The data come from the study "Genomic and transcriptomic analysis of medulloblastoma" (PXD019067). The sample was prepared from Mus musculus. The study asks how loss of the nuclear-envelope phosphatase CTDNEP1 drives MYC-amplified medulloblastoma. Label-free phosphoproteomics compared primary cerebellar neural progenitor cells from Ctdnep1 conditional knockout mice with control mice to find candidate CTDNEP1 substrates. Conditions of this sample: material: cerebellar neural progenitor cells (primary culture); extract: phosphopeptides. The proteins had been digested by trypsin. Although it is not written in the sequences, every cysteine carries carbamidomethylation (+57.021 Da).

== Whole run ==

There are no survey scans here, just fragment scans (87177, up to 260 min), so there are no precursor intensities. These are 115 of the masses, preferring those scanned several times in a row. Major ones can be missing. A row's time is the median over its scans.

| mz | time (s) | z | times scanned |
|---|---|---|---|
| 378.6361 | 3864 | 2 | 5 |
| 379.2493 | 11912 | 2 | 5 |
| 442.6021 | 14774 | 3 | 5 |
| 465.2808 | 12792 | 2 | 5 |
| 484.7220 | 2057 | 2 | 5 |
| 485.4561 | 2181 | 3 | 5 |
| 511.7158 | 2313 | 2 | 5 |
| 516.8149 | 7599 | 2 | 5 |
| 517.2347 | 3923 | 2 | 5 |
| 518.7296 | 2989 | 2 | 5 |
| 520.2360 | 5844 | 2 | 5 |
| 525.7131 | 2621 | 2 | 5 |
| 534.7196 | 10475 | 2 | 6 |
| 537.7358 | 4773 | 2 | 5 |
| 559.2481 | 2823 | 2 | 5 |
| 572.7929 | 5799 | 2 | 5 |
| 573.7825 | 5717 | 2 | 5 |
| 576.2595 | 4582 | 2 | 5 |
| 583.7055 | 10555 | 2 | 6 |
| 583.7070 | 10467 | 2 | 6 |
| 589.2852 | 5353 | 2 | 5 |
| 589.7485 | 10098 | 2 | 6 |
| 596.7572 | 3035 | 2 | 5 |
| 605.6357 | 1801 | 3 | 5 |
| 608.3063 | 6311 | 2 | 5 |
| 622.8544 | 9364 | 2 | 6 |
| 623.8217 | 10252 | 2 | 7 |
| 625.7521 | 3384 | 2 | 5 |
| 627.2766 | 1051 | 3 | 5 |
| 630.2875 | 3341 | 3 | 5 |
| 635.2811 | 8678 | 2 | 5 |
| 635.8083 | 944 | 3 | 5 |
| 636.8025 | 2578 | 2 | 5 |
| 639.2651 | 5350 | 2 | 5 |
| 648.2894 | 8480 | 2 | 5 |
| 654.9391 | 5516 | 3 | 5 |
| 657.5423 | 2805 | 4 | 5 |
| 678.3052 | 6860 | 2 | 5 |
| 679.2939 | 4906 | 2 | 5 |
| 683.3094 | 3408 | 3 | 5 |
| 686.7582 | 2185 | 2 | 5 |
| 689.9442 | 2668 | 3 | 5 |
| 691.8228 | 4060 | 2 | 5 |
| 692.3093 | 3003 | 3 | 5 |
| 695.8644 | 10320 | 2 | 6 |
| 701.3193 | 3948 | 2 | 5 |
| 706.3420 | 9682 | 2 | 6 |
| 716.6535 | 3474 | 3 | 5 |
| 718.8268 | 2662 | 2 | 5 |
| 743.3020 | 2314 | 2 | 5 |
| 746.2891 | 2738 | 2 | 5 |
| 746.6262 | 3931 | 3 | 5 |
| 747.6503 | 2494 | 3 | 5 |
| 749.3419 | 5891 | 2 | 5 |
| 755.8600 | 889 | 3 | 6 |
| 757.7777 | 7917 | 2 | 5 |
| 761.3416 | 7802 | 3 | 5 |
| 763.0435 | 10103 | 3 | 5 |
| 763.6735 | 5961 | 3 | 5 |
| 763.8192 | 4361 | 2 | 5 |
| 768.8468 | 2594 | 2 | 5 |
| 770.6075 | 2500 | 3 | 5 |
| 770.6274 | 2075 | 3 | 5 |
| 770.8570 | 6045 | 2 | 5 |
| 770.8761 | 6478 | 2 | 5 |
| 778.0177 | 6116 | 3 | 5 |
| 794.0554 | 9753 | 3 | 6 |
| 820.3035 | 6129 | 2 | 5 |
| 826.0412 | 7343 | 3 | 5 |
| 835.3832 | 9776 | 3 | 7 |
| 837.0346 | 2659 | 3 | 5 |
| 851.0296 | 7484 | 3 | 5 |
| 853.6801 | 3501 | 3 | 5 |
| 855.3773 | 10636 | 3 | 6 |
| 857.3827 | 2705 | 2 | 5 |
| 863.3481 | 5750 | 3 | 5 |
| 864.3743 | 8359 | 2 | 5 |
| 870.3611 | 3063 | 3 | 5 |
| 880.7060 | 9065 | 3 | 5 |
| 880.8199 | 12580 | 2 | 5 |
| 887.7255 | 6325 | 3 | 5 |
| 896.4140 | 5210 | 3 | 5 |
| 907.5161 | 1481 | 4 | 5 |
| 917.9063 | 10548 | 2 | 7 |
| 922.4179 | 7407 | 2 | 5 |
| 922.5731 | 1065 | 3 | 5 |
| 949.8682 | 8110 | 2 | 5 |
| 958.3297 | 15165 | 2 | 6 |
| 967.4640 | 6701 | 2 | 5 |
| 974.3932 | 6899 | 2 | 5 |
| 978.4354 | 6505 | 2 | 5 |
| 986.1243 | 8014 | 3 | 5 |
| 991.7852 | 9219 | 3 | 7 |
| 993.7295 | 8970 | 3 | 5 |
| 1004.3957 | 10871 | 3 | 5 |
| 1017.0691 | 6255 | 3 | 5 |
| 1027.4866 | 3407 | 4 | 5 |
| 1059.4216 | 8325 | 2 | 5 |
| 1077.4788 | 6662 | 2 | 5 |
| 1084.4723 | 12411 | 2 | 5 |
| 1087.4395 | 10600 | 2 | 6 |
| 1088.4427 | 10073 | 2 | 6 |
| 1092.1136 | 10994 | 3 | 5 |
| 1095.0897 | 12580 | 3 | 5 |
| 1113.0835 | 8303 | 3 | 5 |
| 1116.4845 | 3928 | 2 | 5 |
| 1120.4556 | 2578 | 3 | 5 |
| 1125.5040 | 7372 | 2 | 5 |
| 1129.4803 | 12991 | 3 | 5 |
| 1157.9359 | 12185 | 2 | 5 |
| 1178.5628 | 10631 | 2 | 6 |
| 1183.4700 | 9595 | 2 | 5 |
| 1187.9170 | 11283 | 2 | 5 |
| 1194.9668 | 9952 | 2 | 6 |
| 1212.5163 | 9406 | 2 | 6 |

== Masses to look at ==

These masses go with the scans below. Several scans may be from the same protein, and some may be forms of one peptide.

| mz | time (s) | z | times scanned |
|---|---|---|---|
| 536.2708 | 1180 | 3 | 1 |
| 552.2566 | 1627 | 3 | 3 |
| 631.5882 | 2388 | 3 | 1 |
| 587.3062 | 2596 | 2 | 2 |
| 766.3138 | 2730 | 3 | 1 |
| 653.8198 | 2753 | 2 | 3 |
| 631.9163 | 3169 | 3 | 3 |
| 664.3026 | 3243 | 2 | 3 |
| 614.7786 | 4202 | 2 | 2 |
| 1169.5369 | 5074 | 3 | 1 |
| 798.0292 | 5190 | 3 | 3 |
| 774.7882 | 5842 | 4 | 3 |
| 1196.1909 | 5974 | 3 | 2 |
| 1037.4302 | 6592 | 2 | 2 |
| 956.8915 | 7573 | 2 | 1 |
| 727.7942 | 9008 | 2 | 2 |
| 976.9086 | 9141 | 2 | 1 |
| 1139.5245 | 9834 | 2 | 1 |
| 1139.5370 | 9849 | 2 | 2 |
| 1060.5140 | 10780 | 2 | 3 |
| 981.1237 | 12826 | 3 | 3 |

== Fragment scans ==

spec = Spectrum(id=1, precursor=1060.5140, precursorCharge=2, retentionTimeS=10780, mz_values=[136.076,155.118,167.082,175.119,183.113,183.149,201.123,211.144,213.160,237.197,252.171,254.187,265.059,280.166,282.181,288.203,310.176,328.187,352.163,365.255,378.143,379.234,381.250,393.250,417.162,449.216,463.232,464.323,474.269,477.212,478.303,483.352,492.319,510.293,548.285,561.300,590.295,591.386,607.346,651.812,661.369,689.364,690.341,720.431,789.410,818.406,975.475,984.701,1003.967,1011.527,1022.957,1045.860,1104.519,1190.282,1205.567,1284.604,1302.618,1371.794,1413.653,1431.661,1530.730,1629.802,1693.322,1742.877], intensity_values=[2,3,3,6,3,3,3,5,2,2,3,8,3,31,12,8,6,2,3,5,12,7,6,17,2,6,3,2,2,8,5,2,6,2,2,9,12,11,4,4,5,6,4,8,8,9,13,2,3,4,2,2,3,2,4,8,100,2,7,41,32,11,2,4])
Plausible peptides:
  LPS[Phospho]IVVEPTEGEVESGELR | 99%
Protein: Protein LBH (Lbh, Q9CX60)
Annotation:
mz,ion
175.119,y1
183.149,a2
211.144,b2
213.160,int IV
265.059,int PS[Phospho]
280.166,b3-H3PO4
288.203,y2
310.176,int VVE-H2O
328.187,int VVE
378.143,b3
393.250,b4-H3PO4
417.162,int TEGE
474.269,y4
477.212,int PS[Phospho]IV
492.319,b5-H3PO4
561.300,y5
590.295,b5
591.386,b6-H3PO4
651.812,y12++
661.369,a6
689.364,b6
690.341,y6
720.431,b7-H3PO4
789.410,y7
818.406,b7
975.475,y9
1003.967,y18++
1011.527,parent-H3PO4++
1104.519,y10
1205.567,y11
1284.604,y12-H2O
1302.618,y12
1413.653,y13-H2O
1431.661,y13
1530.730,y14
1629.802,y15
1742.877,y16

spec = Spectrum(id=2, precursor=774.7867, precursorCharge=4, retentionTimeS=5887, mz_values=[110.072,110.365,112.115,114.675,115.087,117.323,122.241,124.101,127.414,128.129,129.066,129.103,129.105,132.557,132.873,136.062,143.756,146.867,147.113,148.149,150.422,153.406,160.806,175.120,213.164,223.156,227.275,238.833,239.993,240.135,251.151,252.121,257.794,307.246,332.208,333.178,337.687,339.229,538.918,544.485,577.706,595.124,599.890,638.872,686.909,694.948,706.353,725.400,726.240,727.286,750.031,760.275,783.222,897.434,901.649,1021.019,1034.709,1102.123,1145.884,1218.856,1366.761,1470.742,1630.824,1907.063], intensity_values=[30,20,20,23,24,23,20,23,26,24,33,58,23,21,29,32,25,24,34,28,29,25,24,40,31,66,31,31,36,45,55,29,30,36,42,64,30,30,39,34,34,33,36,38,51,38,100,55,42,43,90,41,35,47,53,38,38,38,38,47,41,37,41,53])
Plausible peptides: no reliable match

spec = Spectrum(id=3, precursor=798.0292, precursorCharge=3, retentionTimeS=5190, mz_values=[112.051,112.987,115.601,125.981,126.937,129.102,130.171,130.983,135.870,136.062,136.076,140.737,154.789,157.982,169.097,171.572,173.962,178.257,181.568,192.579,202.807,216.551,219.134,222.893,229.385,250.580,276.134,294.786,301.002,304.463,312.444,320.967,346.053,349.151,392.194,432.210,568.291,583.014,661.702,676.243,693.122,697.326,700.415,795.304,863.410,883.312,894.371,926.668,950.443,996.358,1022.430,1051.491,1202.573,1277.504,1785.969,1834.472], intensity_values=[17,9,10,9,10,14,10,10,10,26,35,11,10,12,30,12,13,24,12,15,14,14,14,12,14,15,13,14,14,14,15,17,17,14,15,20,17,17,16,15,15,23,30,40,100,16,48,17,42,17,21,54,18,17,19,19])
Plausible peptides:
  RQDS[Phospho]DLVQYGVTSPSSAEASSK | 90%
Protein: Chromobox protein homolog 8 (Cbx8, Q9QXV1)
Annotation:
mz,ion
129.102,y1-H2O
136.076,imm Y
349.151,int QYG
432.210,y9++
697.326,b6-H3PO4
795.304,b6
863.410,y9
894.371,b7
950.443,y10
1022.430,b8
1051.491,y11

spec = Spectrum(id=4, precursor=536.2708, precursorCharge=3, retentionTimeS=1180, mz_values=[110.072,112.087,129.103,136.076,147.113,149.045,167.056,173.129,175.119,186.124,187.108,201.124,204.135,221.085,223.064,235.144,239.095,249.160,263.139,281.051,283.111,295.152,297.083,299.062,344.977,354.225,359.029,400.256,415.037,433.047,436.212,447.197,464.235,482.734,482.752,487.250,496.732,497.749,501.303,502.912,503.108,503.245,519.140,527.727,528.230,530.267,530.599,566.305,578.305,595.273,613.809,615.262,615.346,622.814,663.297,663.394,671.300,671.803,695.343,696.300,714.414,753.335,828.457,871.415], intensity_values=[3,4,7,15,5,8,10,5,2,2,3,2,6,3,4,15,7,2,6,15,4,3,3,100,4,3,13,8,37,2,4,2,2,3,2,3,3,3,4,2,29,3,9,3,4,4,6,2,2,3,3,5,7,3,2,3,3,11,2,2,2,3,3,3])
Plausible peptides:
  KRS[Phospho]PTENVNTPVGK | 85%
Protein: MAP kinase-activating death domain protein (Madd, Q80U28)
Annotation:
mz,ion
112.087,imm R-NH3
129.103,y1-H2O
147.113,y1
186.124,y2-H2O
187.108,y2-NH3
204.135,y2
354.225,b3-H3PO4
400.256,y4
447.197,b7++
496.732,b8++
501.303,y5
530.267,parent-H2O+++
530.599,parent-NH3+++
578.305,y11++
595.273,b10-H2O++
615.346,y6
714.414,y7
828.457,y8

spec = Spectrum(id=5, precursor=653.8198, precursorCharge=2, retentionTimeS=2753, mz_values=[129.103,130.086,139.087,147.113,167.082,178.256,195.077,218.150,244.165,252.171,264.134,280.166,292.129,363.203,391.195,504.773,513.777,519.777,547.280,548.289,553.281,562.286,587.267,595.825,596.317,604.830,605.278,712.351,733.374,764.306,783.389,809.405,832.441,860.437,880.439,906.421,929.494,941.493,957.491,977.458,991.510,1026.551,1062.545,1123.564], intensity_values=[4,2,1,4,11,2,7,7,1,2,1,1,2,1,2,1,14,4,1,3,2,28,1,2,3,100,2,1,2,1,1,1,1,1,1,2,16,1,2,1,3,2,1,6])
Plausible peptides:
  IS[Phospho]PPVKEEEAK | 99%
Protein: Zinc finger CCCH domain-containing protein 14 (Zc3h14, Q8BJ05)
Annotation:
mz,ion
129.103,y1-H2O
130.086,y1-NH3
147.113,y1
218.150,y2
280.166,b3-H3PO4
504.773,y9-H2O++
513.777,y9++
548.289,y10-H3PO4++
587.267,y5-H2O
604.830,parent-H3PO4++
605.278,y5
712.351,int PVKEEE
733.374,y6
832.441,y7
929.494,y8
991.510,b9-H3PO4
1026.551,y9
1062.545,b10-H3PO4

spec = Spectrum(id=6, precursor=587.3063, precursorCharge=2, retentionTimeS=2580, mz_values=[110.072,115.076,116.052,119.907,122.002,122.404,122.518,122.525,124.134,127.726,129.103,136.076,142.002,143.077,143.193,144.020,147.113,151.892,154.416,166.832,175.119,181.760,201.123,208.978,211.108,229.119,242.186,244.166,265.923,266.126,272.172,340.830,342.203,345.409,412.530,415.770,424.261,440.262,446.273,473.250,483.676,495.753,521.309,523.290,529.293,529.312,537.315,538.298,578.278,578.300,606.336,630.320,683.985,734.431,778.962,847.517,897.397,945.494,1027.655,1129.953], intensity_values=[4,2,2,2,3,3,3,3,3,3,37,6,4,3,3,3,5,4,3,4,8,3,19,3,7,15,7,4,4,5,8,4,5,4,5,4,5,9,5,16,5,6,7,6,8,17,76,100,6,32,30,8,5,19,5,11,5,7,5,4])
Plausible peptides:
  EVIKS[Phospho]PPAPR | 99%
Protein: SAM and SH3 domain-containing protein 1 (Sash1, P59808)
Annotation:
mz,ion
175.119,y1
201.123,a2
211.108,b2-H2O
229.119,b2
242.186,int IK
272.172,y2
342.203,b3
424.261,y8-H3PO4++
440.262,y4
473.250,y8++
537.315,y5
578.300,parent-H2O++
606.336,y6-H3PO4
734.431,y7-H3PO4
847.517,y8-H3PO4
945.494,y8

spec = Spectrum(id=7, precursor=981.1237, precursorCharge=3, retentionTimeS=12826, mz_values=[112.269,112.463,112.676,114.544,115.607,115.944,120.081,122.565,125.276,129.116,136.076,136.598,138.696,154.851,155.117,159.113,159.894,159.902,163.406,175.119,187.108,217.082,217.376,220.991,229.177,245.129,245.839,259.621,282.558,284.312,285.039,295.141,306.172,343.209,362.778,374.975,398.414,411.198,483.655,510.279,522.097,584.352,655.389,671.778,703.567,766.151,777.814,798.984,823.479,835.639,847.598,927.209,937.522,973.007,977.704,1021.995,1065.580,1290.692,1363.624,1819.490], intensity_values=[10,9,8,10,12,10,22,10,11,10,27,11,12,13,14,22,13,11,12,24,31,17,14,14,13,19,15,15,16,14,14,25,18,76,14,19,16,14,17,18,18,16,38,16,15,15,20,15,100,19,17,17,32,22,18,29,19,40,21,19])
Plausible peptides:
  SVTDYDFAPFLNNS[Phospho]PQQNPAAQLPAR | 90%
Protein: Unconventional myosin-VI (Myo6, Q64331)
Annotation:
mz,ion
120.081,imm F
136.076,imm Y
159.113,a2
175.119,y1
187.108,b2
217.082,int TD
245.129,int PF
343.209,y3
411.198,int QNPA
584.352,y5
655.389,y6
823.479,y8
937.522,y9
973.007,y18-H3PO4++
1021.995,y18++
1065.580,y10
1290.692,y12

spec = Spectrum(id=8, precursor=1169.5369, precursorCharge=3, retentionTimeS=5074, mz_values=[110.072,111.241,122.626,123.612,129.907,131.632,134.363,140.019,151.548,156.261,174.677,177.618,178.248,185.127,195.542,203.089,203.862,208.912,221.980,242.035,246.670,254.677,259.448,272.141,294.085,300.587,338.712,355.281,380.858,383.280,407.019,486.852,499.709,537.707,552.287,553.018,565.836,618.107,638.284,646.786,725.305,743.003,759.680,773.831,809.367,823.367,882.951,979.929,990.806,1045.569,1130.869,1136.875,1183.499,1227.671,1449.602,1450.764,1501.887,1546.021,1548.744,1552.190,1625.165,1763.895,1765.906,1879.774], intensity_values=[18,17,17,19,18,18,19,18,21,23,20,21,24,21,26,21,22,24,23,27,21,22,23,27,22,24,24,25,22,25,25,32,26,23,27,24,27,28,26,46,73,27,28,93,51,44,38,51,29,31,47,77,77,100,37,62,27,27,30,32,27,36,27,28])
Plausible peptides:
  SRPPEQDGSGGDHEPVPSEPGS[Phospho]PTTTVAATAAAPR | 55%
Protein: Family with sequence similarity 8, member A1 (Fam8a1, Q3URQ4), if the peptide is right
Annotation:
mz,ion
110.072,imm H
725.305,b14++
773.831,b15++
823.367,b16++
979.929,b19++
1136.875,parent-H3PO4+++
1183.499,b12
1227.671,y13
1449.602,b14
1450.764,y16-H3PO4
1548.744,y16
1763.895,y19-H3PO4

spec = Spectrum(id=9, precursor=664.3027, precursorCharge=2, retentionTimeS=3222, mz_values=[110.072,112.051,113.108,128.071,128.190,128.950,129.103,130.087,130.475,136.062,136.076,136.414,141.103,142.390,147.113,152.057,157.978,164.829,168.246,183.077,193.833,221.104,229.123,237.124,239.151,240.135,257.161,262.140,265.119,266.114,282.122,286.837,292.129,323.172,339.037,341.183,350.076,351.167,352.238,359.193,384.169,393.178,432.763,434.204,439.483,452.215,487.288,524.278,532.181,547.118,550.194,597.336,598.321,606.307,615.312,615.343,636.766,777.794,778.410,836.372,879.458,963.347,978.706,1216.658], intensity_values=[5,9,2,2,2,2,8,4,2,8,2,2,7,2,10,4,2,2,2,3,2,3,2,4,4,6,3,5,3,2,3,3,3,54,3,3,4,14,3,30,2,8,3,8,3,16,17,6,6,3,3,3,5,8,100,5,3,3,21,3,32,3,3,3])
Plausible peptides:
  [Gln->pyro-Glu]-QAS[Phospho]VTYQKPDK | 99%
Protein: Syndecan-3 (Sdc3, Q64519)
Annotation:
mz,ion
129.103,y1-H2O
130.087,y1-NH3
136.076,imm Y
147.113,y1
183.077,b2
237.124,int TY-CO
257.161,int QK
262.140,y2
265.119,int TY
292.129,int YQ
341.183,y3-H2O
350.076,b3
351.167,b4-H3PO4
359.193,y3
393.178,int TYQ
452.215,b5-H3PO4
487.288,y4
524.278,y9-H3PO4++
532.181,b5-H2O
550.194,b5
597.336,y5-H2O
598.321,y5-NH3
615.312,parent-H3PO4++
615.343,y5
778.410,y6
879.458,y7

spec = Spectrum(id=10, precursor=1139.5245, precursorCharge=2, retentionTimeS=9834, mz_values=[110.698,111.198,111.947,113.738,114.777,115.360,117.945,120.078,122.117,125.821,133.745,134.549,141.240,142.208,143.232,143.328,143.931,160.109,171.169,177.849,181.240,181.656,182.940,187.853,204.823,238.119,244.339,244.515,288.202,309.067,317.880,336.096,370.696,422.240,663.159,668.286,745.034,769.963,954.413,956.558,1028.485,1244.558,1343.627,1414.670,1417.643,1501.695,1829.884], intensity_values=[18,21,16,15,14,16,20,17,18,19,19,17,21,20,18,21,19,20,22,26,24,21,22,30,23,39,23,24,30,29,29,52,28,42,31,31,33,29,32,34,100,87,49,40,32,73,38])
Plausible peptides:
  S[Phospho]PALASVASAVSEPEPQCELR | 90%
Protein: Family with sequence similarity 8, member A1 (Fam8a1, Q3URQ4)
Annotation:
mz,ion
238.119,b3-H3PO4
288.202,y2
336.096,b3
422.240,b5-H3PO4
1028.485,y8
1244.558,y10
1343.627,y11
1414.670,y12
1501.695,y13
1829.884,y17

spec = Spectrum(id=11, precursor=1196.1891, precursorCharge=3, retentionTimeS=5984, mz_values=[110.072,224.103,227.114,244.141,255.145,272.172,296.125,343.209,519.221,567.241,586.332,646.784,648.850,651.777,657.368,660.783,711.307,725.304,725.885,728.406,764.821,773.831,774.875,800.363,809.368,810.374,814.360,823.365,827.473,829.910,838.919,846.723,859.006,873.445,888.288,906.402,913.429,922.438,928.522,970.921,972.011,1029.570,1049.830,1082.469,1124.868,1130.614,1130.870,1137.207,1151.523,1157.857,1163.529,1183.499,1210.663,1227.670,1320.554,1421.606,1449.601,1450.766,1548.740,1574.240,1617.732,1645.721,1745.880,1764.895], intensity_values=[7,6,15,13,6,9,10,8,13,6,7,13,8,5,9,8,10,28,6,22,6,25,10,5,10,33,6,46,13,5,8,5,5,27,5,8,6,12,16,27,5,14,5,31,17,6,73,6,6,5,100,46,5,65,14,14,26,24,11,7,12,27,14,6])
Plausible peptides:
  SRPPEQDGSGGDHEPVPS[Phospho]EPGS[Phospho]PTTTVAATAAAPR | 99%
Protein: Family with sequence similarity 8, member A1 (Fam8a1, Q3URQ4)
Annotation:
mz,ion
110.072,imm H
227.114,b2-NH3
244.141,b2
255.145,y2-NH3
272.172,y2
343.209,y3
567.241,int PPEQD
586.332,y6
648.850,y14-H3PO4++
651.777,b13-H2O++
657.368,y7
660.783,b13++
725.304,b14++
725.885,y16-H3PO4++
728.406,y8
764.821,b15-H2O++
773.831,b15++
774.875,y16++
810.374,b7
814.360,b16-H2O++
823.365,b16++
827.473,y9
906.402,b18-H3PO4++
922.438,y19-H3PO4++
928.522,y10
970.921,b19-H3PO4++
1029.570,y11
1130.614,y12
1163.529,parent-H3PO4+++
1183.499,b12
1227.670,y13
1320.554,b13
1421.606,a14
1449.601,b14
1450.766,y16-H3PO4
1548.740,y16
1617.732,a16
1645.721,b16

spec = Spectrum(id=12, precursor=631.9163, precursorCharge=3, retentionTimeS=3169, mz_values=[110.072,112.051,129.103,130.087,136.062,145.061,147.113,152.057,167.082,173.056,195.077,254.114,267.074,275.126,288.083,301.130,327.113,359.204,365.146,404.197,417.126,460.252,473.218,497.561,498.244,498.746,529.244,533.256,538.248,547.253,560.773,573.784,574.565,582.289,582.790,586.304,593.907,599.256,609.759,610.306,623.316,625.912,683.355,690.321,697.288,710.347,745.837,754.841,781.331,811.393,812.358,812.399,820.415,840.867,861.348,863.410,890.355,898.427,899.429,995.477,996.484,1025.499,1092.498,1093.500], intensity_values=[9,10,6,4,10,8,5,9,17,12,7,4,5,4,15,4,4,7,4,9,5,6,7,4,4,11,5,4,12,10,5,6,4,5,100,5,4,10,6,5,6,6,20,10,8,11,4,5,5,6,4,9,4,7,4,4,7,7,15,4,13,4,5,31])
Plausible peptides:
  N[Deamidated]GDECVYHHPIS[Phospho]PCK | 90%
Protein: Zinc finger CCCH domain-containing protein 14 (Zc3h14, Q8BJ05)
Annotation:
mz,ion
110.072,imm H
129.103,y1-H2O
130.087,y1-NH3
145.061,a2
147.113,y1
173.056,b2
288.083,b3
404.197,y3
417.126,b4
473.218,y4-H3PO4
560.773,y9-H3PO4++
574.565,y13+++
586.304,y5-H3PO4
599.256,parent-H3PO4+++
609.759,y9++
610.306,y10-H3PO4++
625.912,parent-H2O+++
683.355,y6-H3PO4
690.321,y11-H3PO4++
754.841,y12-H3PO4++
781.331,y6
812.358,y13-H3PO4++
820.415,y7-H3PO4
840.867,y14-H3PO4++
861.348,y13++

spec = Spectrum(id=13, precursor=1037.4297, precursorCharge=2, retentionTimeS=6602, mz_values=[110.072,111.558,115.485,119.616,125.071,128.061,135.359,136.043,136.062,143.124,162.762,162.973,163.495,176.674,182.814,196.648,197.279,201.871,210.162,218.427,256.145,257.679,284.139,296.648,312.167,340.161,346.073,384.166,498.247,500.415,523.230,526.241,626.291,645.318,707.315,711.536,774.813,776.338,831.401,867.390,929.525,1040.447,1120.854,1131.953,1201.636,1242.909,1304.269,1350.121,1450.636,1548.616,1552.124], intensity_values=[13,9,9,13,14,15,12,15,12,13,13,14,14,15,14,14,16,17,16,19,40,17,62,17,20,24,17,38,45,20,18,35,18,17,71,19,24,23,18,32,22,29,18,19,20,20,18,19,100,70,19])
Plausible peptides:
  GGGAPWPGGAQTYS[Phospho]PSSTCR | 90%
Protein: MTSS I-BAR domain containing 2 (Mtss2, F7D291)
Annotation:
mz,ion
312.167,a5
340.161,b5
498.247,a6
523.230,y4
526.241,b6
707.315,y6
774.813,y14++
776.338,y7-H3PO4
867.390,y16-H3PO4++
1040.447,y9-H3PO4
1450.636,y14-H3PO4
1548.616,y14

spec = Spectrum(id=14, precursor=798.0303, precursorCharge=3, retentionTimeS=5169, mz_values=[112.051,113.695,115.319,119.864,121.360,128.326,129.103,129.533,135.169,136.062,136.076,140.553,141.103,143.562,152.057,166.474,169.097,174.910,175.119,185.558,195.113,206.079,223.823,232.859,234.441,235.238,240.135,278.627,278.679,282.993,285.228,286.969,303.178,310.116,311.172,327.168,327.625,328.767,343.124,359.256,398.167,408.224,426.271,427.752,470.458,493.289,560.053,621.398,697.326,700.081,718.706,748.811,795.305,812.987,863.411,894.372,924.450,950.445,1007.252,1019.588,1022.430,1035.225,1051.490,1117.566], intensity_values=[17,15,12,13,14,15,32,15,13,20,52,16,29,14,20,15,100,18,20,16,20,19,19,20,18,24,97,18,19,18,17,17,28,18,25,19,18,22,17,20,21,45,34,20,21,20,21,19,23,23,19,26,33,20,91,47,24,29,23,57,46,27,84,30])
Same precursor as scan 3 and at about the same time. The peaks in common include scan 3's b6, b7, b8, y9, y10 and y11.
Plausible peptides:
  RQDS[Phospho]DLVQYGVTSPSSAEASSK | 90%
Protein: Chromobox protein homolog 8 (Cbx8, Q9QXV1)
Annotation:
mz,ion
129.103,y1-H2O
136.076,imm Y
697.326,b6-H3PO4
795.305,b6
863.411,y9
894.372,b7
924.450,b8-H3PO4
950.445,y10
1022.430,b8
1051.490,y11

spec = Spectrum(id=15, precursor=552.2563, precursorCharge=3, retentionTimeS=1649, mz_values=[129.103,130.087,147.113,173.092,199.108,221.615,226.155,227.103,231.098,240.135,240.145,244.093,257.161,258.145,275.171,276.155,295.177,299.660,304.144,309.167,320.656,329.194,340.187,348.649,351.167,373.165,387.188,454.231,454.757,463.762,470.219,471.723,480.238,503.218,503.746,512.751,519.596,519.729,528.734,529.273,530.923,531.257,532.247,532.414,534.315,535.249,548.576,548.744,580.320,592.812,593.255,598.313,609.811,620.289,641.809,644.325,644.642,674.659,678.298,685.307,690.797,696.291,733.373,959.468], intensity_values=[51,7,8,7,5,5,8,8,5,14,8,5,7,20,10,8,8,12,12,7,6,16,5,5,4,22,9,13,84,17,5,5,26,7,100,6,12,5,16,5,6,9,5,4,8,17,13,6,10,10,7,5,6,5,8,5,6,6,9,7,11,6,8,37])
Plausible peptides:
  RM[Oxidation]S[Phospho]PKPELTEDQK | 99%
Protein: Centrin-2 (Cetn2, Q9R1K9)
Annotation:
mz,ion
129.103,y1-H2O
130.087,y1-NH3
147.113,y1
240.145,b2-CH4SO
257.161,y2-H2O
258.145,y2-NH3
275.171,y2
299.660,b5-H3PO4++
304.144,b2
340.187,int PEL
348.649,b5++
373.165,b3-H3PO4
470.219,b4-H3PO4
471.723,y8-NH3++
480.238,y8++
519.596,parent-H3PO4+++
530.923,parent-CH4SO+++
531.257,parent-CH4SO+++ isotope
592.812,y10++
598.313,b5-H3PO4
620.289,y5
641.809,b11-H3PO4++
685.307,int PELTED
690.797,b11++
696.291,b5
733.373,y6
959.468,y8

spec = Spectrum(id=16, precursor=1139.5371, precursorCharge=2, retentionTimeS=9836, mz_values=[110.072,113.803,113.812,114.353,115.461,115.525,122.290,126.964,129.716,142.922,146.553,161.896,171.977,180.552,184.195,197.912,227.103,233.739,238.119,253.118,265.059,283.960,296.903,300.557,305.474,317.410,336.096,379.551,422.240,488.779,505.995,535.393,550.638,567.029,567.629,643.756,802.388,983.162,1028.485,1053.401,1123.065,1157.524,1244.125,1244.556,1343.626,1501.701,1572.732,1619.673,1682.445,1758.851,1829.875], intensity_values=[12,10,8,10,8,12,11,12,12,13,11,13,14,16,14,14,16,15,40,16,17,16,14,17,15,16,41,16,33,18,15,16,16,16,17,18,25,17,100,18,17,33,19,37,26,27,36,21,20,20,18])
The same precursor as scan 10 and at about the same time. Recurring here: scan 10's b3, y8, y10, y11, y13 and y17.
Plausible peptides:
  S[Phospho]PALASVASAVSEPEPQCELR | 90%
Protein: Family with sequence similarity 8, member A1 (Fam8a1, Q3URQ4)
Annotation:
mz,ion
227.103,int EP
238.119,b3-H3PO4
265.059,b2
336.096,b3
422.240,b5-H3PO4
802.388,y6
1028.485,y8
1157.524,y9
1244.556,y10
1343.626,y11
1501.701,y13
1572.732,y14
1758.851,y16
1829.875,y17

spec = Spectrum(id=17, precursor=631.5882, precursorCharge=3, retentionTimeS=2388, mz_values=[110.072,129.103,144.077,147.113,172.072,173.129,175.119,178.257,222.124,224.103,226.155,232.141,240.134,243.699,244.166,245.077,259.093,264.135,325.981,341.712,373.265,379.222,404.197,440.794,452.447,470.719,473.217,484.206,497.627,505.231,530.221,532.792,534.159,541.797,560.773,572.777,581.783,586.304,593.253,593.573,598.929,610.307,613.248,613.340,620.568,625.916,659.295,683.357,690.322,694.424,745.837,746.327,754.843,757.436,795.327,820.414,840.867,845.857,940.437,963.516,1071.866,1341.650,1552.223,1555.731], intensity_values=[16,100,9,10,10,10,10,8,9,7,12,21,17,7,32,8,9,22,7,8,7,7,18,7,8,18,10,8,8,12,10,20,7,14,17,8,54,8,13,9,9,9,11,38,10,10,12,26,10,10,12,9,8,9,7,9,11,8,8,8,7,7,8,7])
Relative to scan 12, the neutral mass is about 0.98 Da lighter. The peaks in common include scan 12's y1 and y3. Shifted by that mass: that scan's b2 to 172.072.
Plausible peptides:
  NGDECVYHHPIS[Phospho]PCK | 95%
  NGDECVYHHPIS[Phospho]CPK | 5%
Protein: Zinc finger CCCH domain-containing protein 14 (Zc3h14, Q8BJ05)
Annotation for the leading candidate:
mz,ion
110.072,imm H
129.103,y1-H2O
144.077,a2
147.113,y1
172.072,b2
404.197,y3
473.217,y4-H3PO4
560.773,y9-H3PO4++
586.304,y5-H3PO4
593.573,y14+++
598.929,parent-H3PO4+++
610.307,y10-H3PO4++
625.916,parent-NH3+++
659.295,y10++
683.357,y6-H3PO4
690.322,y11-H3PO4++
754.843,y12-H3PO4++
795.327,y12-NH3++
820.414,y7-H3PO4
840.867,y14-H3PO4++

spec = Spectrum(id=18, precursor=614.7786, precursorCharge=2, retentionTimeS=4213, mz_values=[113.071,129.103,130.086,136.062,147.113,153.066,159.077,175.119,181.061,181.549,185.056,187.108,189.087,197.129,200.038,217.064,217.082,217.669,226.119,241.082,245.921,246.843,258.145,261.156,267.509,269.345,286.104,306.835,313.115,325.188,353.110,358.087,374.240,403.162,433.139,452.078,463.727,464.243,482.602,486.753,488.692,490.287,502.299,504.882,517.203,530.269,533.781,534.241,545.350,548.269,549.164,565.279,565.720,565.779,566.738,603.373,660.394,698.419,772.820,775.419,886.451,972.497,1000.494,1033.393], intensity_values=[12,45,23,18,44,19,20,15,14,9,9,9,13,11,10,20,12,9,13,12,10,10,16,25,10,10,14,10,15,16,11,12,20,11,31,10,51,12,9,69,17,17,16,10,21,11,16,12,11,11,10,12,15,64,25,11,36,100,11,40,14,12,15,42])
Plausible peptides:
  ASS[Phospho]QDGLETLK | 98%
Protein: Nuclear protein MDM1 (Mdm1, Q9D067)
Annotation:
mz,ion
129.103,y1-H2O
130.086,y1-NH3
147.113,y1
159.077,b2
486.753,y9-H3PO4++
490.287,y4
530.269,y10-H3PO4++
603.373,y5
660.394,y6
775.419,y7
886.451,y8-NH3
972.497,y9-H3PO4

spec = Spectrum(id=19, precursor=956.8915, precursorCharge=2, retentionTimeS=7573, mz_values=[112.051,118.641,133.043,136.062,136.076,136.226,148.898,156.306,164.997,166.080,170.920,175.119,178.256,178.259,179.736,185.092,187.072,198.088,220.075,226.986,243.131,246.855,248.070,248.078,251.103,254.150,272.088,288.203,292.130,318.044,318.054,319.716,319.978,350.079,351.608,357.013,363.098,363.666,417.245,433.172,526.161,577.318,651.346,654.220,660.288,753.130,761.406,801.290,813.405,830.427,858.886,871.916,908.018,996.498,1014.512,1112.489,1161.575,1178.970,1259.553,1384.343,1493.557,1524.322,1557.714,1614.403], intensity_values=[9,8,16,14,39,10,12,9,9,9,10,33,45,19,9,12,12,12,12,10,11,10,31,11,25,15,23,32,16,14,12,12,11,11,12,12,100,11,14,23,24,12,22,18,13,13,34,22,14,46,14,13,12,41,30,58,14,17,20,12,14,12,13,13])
Plausible peptides:
  SCDYQFPSS[Phospho]PSTDTLK | 90%
  SCDYQFPS[Phospho]SPSTDTLK | 5%
Protein: Isoform 2 of Protein TASOR (Tasor, Q69ZR9-2)
Annotation for the leading candidate:
mz,ion
133.043,imm C(cam)
136.076,imm Y
220.075,a2
248.070,b2
363.098,b3
526.161,b4
577.318,y5
654.220,b5
761.406,y7
801.290,b6
830.427,y8-H3PO4
1014.512,y10-H3PO4
1112.489,y10
1161.575,y11-H3PO4
1259.553,y11

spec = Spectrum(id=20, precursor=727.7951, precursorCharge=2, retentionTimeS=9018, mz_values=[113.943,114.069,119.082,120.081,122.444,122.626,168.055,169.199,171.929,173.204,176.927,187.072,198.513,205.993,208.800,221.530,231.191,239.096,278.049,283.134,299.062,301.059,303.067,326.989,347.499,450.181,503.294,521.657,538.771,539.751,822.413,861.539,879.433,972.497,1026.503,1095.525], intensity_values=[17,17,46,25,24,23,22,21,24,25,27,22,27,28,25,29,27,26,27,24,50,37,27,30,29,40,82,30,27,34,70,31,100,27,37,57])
Plausible peptides:
  TCS[Phospho]FGGFDLTNR | 80%
  T[Phospho]CSFGGFDLTNR | 10%
Protein: SAM and SH3 domain-containing protein 1 (Sash1, P59808)
Annotation for the leading candidate:
mz,ion
120.081,imm F
503.294,y4
822.413,y7
879.433,y8
1026.503,y9
1095.525,y10-H3PO4

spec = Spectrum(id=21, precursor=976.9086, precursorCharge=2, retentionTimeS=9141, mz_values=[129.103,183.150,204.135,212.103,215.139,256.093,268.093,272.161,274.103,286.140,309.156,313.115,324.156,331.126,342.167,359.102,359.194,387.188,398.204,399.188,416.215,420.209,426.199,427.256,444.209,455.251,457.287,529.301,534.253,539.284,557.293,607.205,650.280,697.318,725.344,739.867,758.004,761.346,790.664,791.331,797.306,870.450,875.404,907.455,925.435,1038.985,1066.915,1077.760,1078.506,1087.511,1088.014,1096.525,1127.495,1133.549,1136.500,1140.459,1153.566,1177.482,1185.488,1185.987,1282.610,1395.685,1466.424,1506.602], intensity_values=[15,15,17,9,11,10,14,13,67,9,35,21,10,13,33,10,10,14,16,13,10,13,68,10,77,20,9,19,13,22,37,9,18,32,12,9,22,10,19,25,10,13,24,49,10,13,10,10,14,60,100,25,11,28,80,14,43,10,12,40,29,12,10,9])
Plausible peptides:
  S[Phospho]CETLEGPEPVESWPR | 80%
  SCET[Phospho]LEGPEPVESWPR | 5%
Protein: SAM and SH3 domain-containing protein 1 (Sash1, P59808)
Annotation for the leading candidate:
mz,ion
359.102,b3-H3PO4
739.867,y13-H2O++
870.450,y7
1153.566,y10
1282.610,y11
1395.685,y12

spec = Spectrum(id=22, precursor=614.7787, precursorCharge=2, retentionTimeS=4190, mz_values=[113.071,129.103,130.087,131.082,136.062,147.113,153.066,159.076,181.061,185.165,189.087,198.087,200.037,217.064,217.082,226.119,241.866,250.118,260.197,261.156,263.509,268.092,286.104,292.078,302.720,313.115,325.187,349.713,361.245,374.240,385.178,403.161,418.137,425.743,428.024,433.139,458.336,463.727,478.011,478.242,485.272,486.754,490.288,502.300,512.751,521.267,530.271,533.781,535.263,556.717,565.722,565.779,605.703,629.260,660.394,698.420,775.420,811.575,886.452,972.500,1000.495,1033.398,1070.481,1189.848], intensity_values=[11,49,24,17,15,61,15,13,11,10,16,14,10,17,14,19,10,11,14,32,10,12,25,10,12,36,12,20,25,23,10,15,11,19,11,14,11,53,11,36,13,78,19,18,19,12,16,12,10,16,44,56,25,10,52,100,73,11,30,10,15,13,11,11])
The same precursor as scan 18 and at about the same time. The peaks in common include that scan's b2, y1, y4, y6 and y7.
Plausible peptides:
  ASS[Phospho]QDGLETLK | 99%
Protein: Nuclear protein MDM1 (Mdm1, Q9D067)
Annotation:
mz,ion
129.103,y1-H2O
130.087,y1-NH3
131.082,a2
147.113,y1
159.076,b2
260.197,y2
361.245,y3
486.754,y9-H3PO4++
490.288,y4
530.271,y10-H3PO4++
660.394,y6
775.420,y7
886.452,y8-NH3
972.500,y9-H3PO4
1070.481,y9

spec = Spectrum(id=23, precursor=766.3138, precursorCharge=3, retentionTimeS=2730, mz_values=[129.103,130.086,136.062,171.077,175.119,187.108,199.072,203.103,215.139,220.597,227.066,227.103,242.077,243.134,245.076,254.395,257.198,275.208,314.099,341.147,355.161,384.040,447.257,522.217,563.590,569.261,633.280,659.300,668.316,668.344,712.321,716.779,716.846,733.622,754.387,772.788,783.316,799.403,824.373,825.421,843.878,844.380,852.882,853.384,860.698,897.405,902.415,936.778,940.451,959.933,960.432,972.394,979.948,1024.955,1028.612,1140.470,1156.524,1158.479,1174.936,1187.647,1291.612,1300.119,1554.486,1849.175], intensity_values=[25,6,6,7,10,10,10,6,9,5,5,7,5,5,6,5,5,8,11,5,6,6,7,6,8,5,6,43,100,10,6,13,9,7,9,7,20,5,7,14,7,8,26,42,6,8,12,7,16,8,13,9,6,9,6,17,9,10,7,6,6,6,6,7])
Plausible peptides:
  RGPAETAAADSEADT[Phospho]DPEEER | 90%
Protein: F-box only protein 31 (Fbxo31, Q3TQF0)
Annotation:
mz,ion
175.119,y1
522.217,y9-H3PO4++
659.300,y5
754.387,b8
825.421,b9
940.451,b10
972.394,y8-H3PO4
1156.524,b12

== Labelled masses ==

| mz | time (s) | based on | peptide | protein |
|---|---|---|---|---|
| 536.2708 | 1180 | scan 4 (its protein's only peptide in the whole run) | KRS[Phospho]PTENVNTPVGK | Madd (rests on one peptide) |
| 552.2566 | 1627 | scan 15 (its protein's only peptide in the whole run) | RM[Oxidation]S[Phospho]PKPELTEDQK | Cetn2 (rests on one peptide) |
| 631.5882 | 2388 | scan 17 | NGDECVYHHPIS[Phospho]PCK | Zc3h14 |
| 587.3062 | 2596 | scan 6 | EVIKS[Phospho]PPAPR | Sash1 |
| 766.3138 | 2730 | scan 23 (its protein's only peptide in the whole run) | RGPAETAAADSEADT[Phospho]DPEEER | Fbxo31 (rests on one peptide) |
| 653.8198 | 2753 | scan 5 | IS[Phospho]PPVKEEEAK | Zc3h14 |
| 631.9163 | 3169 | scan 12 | N[Deamidated]GDECVYHHPIS[Phospho]PCK | Zc3h14 |
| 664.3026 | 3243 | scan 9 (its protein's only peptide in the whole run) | [Gln->pyro-Glu]-QAS[Phospho]VTYQKPDK | Sdc3 (rests on one peptide) |
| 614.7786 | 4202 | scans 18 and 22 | ASS[Phospho]QDGLETLK | Mdm1 |
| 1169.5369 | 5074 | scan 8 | SRPPEQDGSGGDHEPVPSEPGS[Phospho]PTTTVAATAAAPR (uncertain) | Fam8a1, if the peptide is right |
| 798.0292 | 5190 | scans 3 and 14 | RQDS[Phospho]DLVQYGVTSPSSAEASSK | Cbx8 |
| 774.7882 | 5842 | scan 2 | unlabelled | - |
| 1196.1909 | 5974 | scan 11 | SRPPEQDGSGGDHEPVPS[Phospho]EPGS[Phospho]PTTTVAATAAAPR | Fam8a1 |
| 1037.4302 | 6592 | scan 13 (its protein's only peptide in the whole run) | GGGAPWPGGAQTYS[Phospho]PSSTCR | Mtss2 (rests on one peptide) |
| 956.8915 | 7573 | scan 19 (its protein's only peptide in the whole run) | SCDYQFPSS[Phospho]PSTDTLK (site uncertain) | Tasor (rests on one peptide) |
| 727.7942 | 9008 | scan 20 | TCS[Phospho]FGGFDLTNR (site uncertain) | Sash1 |
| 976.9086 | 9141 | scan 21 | S[Phospho]CETLEGPEPVESWPR (site uncertain) | Sash1 |
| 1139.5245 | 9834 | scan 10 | S[Phospho]PALASVASAVSEPEPQCELR | Fam8a1 |
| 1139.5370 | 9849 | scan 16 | S[Phospho]PALASVASAVSEPEPQCELR | Fam8a1 |
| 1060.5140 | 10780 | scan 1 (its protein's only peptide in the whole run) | LPS[Phospho]IVVEPTEGEVESGELR | Lbh (rests on one peptide) |
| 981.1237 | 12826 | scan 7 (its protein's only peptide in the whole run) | SVTDYDFAPFLNNS[Phospho]PQQNPAAQLPAR | Myo6 (rests on one peptide) |

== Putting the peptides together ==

- Scans 5, 12 and 17: 2 peptides of Zinc finger CCCH domain-containing protein 14 (Zc3h14, Q8BJ05). These scans cover residues 408-418 and 609-623 of its 735 residues.
- Scans 6, 20 and 21: 3 peptides of SAM and SH3 domain-containing protein 1 (Sash1, P59808). These scans cover residues 398-409, 431-440 and 813-828 of its 1230 residues.
- Scans 10, 11 and 16: 2 peptides of Family with sequence similarity 8, member A1 (Fam8a1, Q3URQ4). These scans cover residues 10-65 of its 399 residues. Scan 8 may belong here too.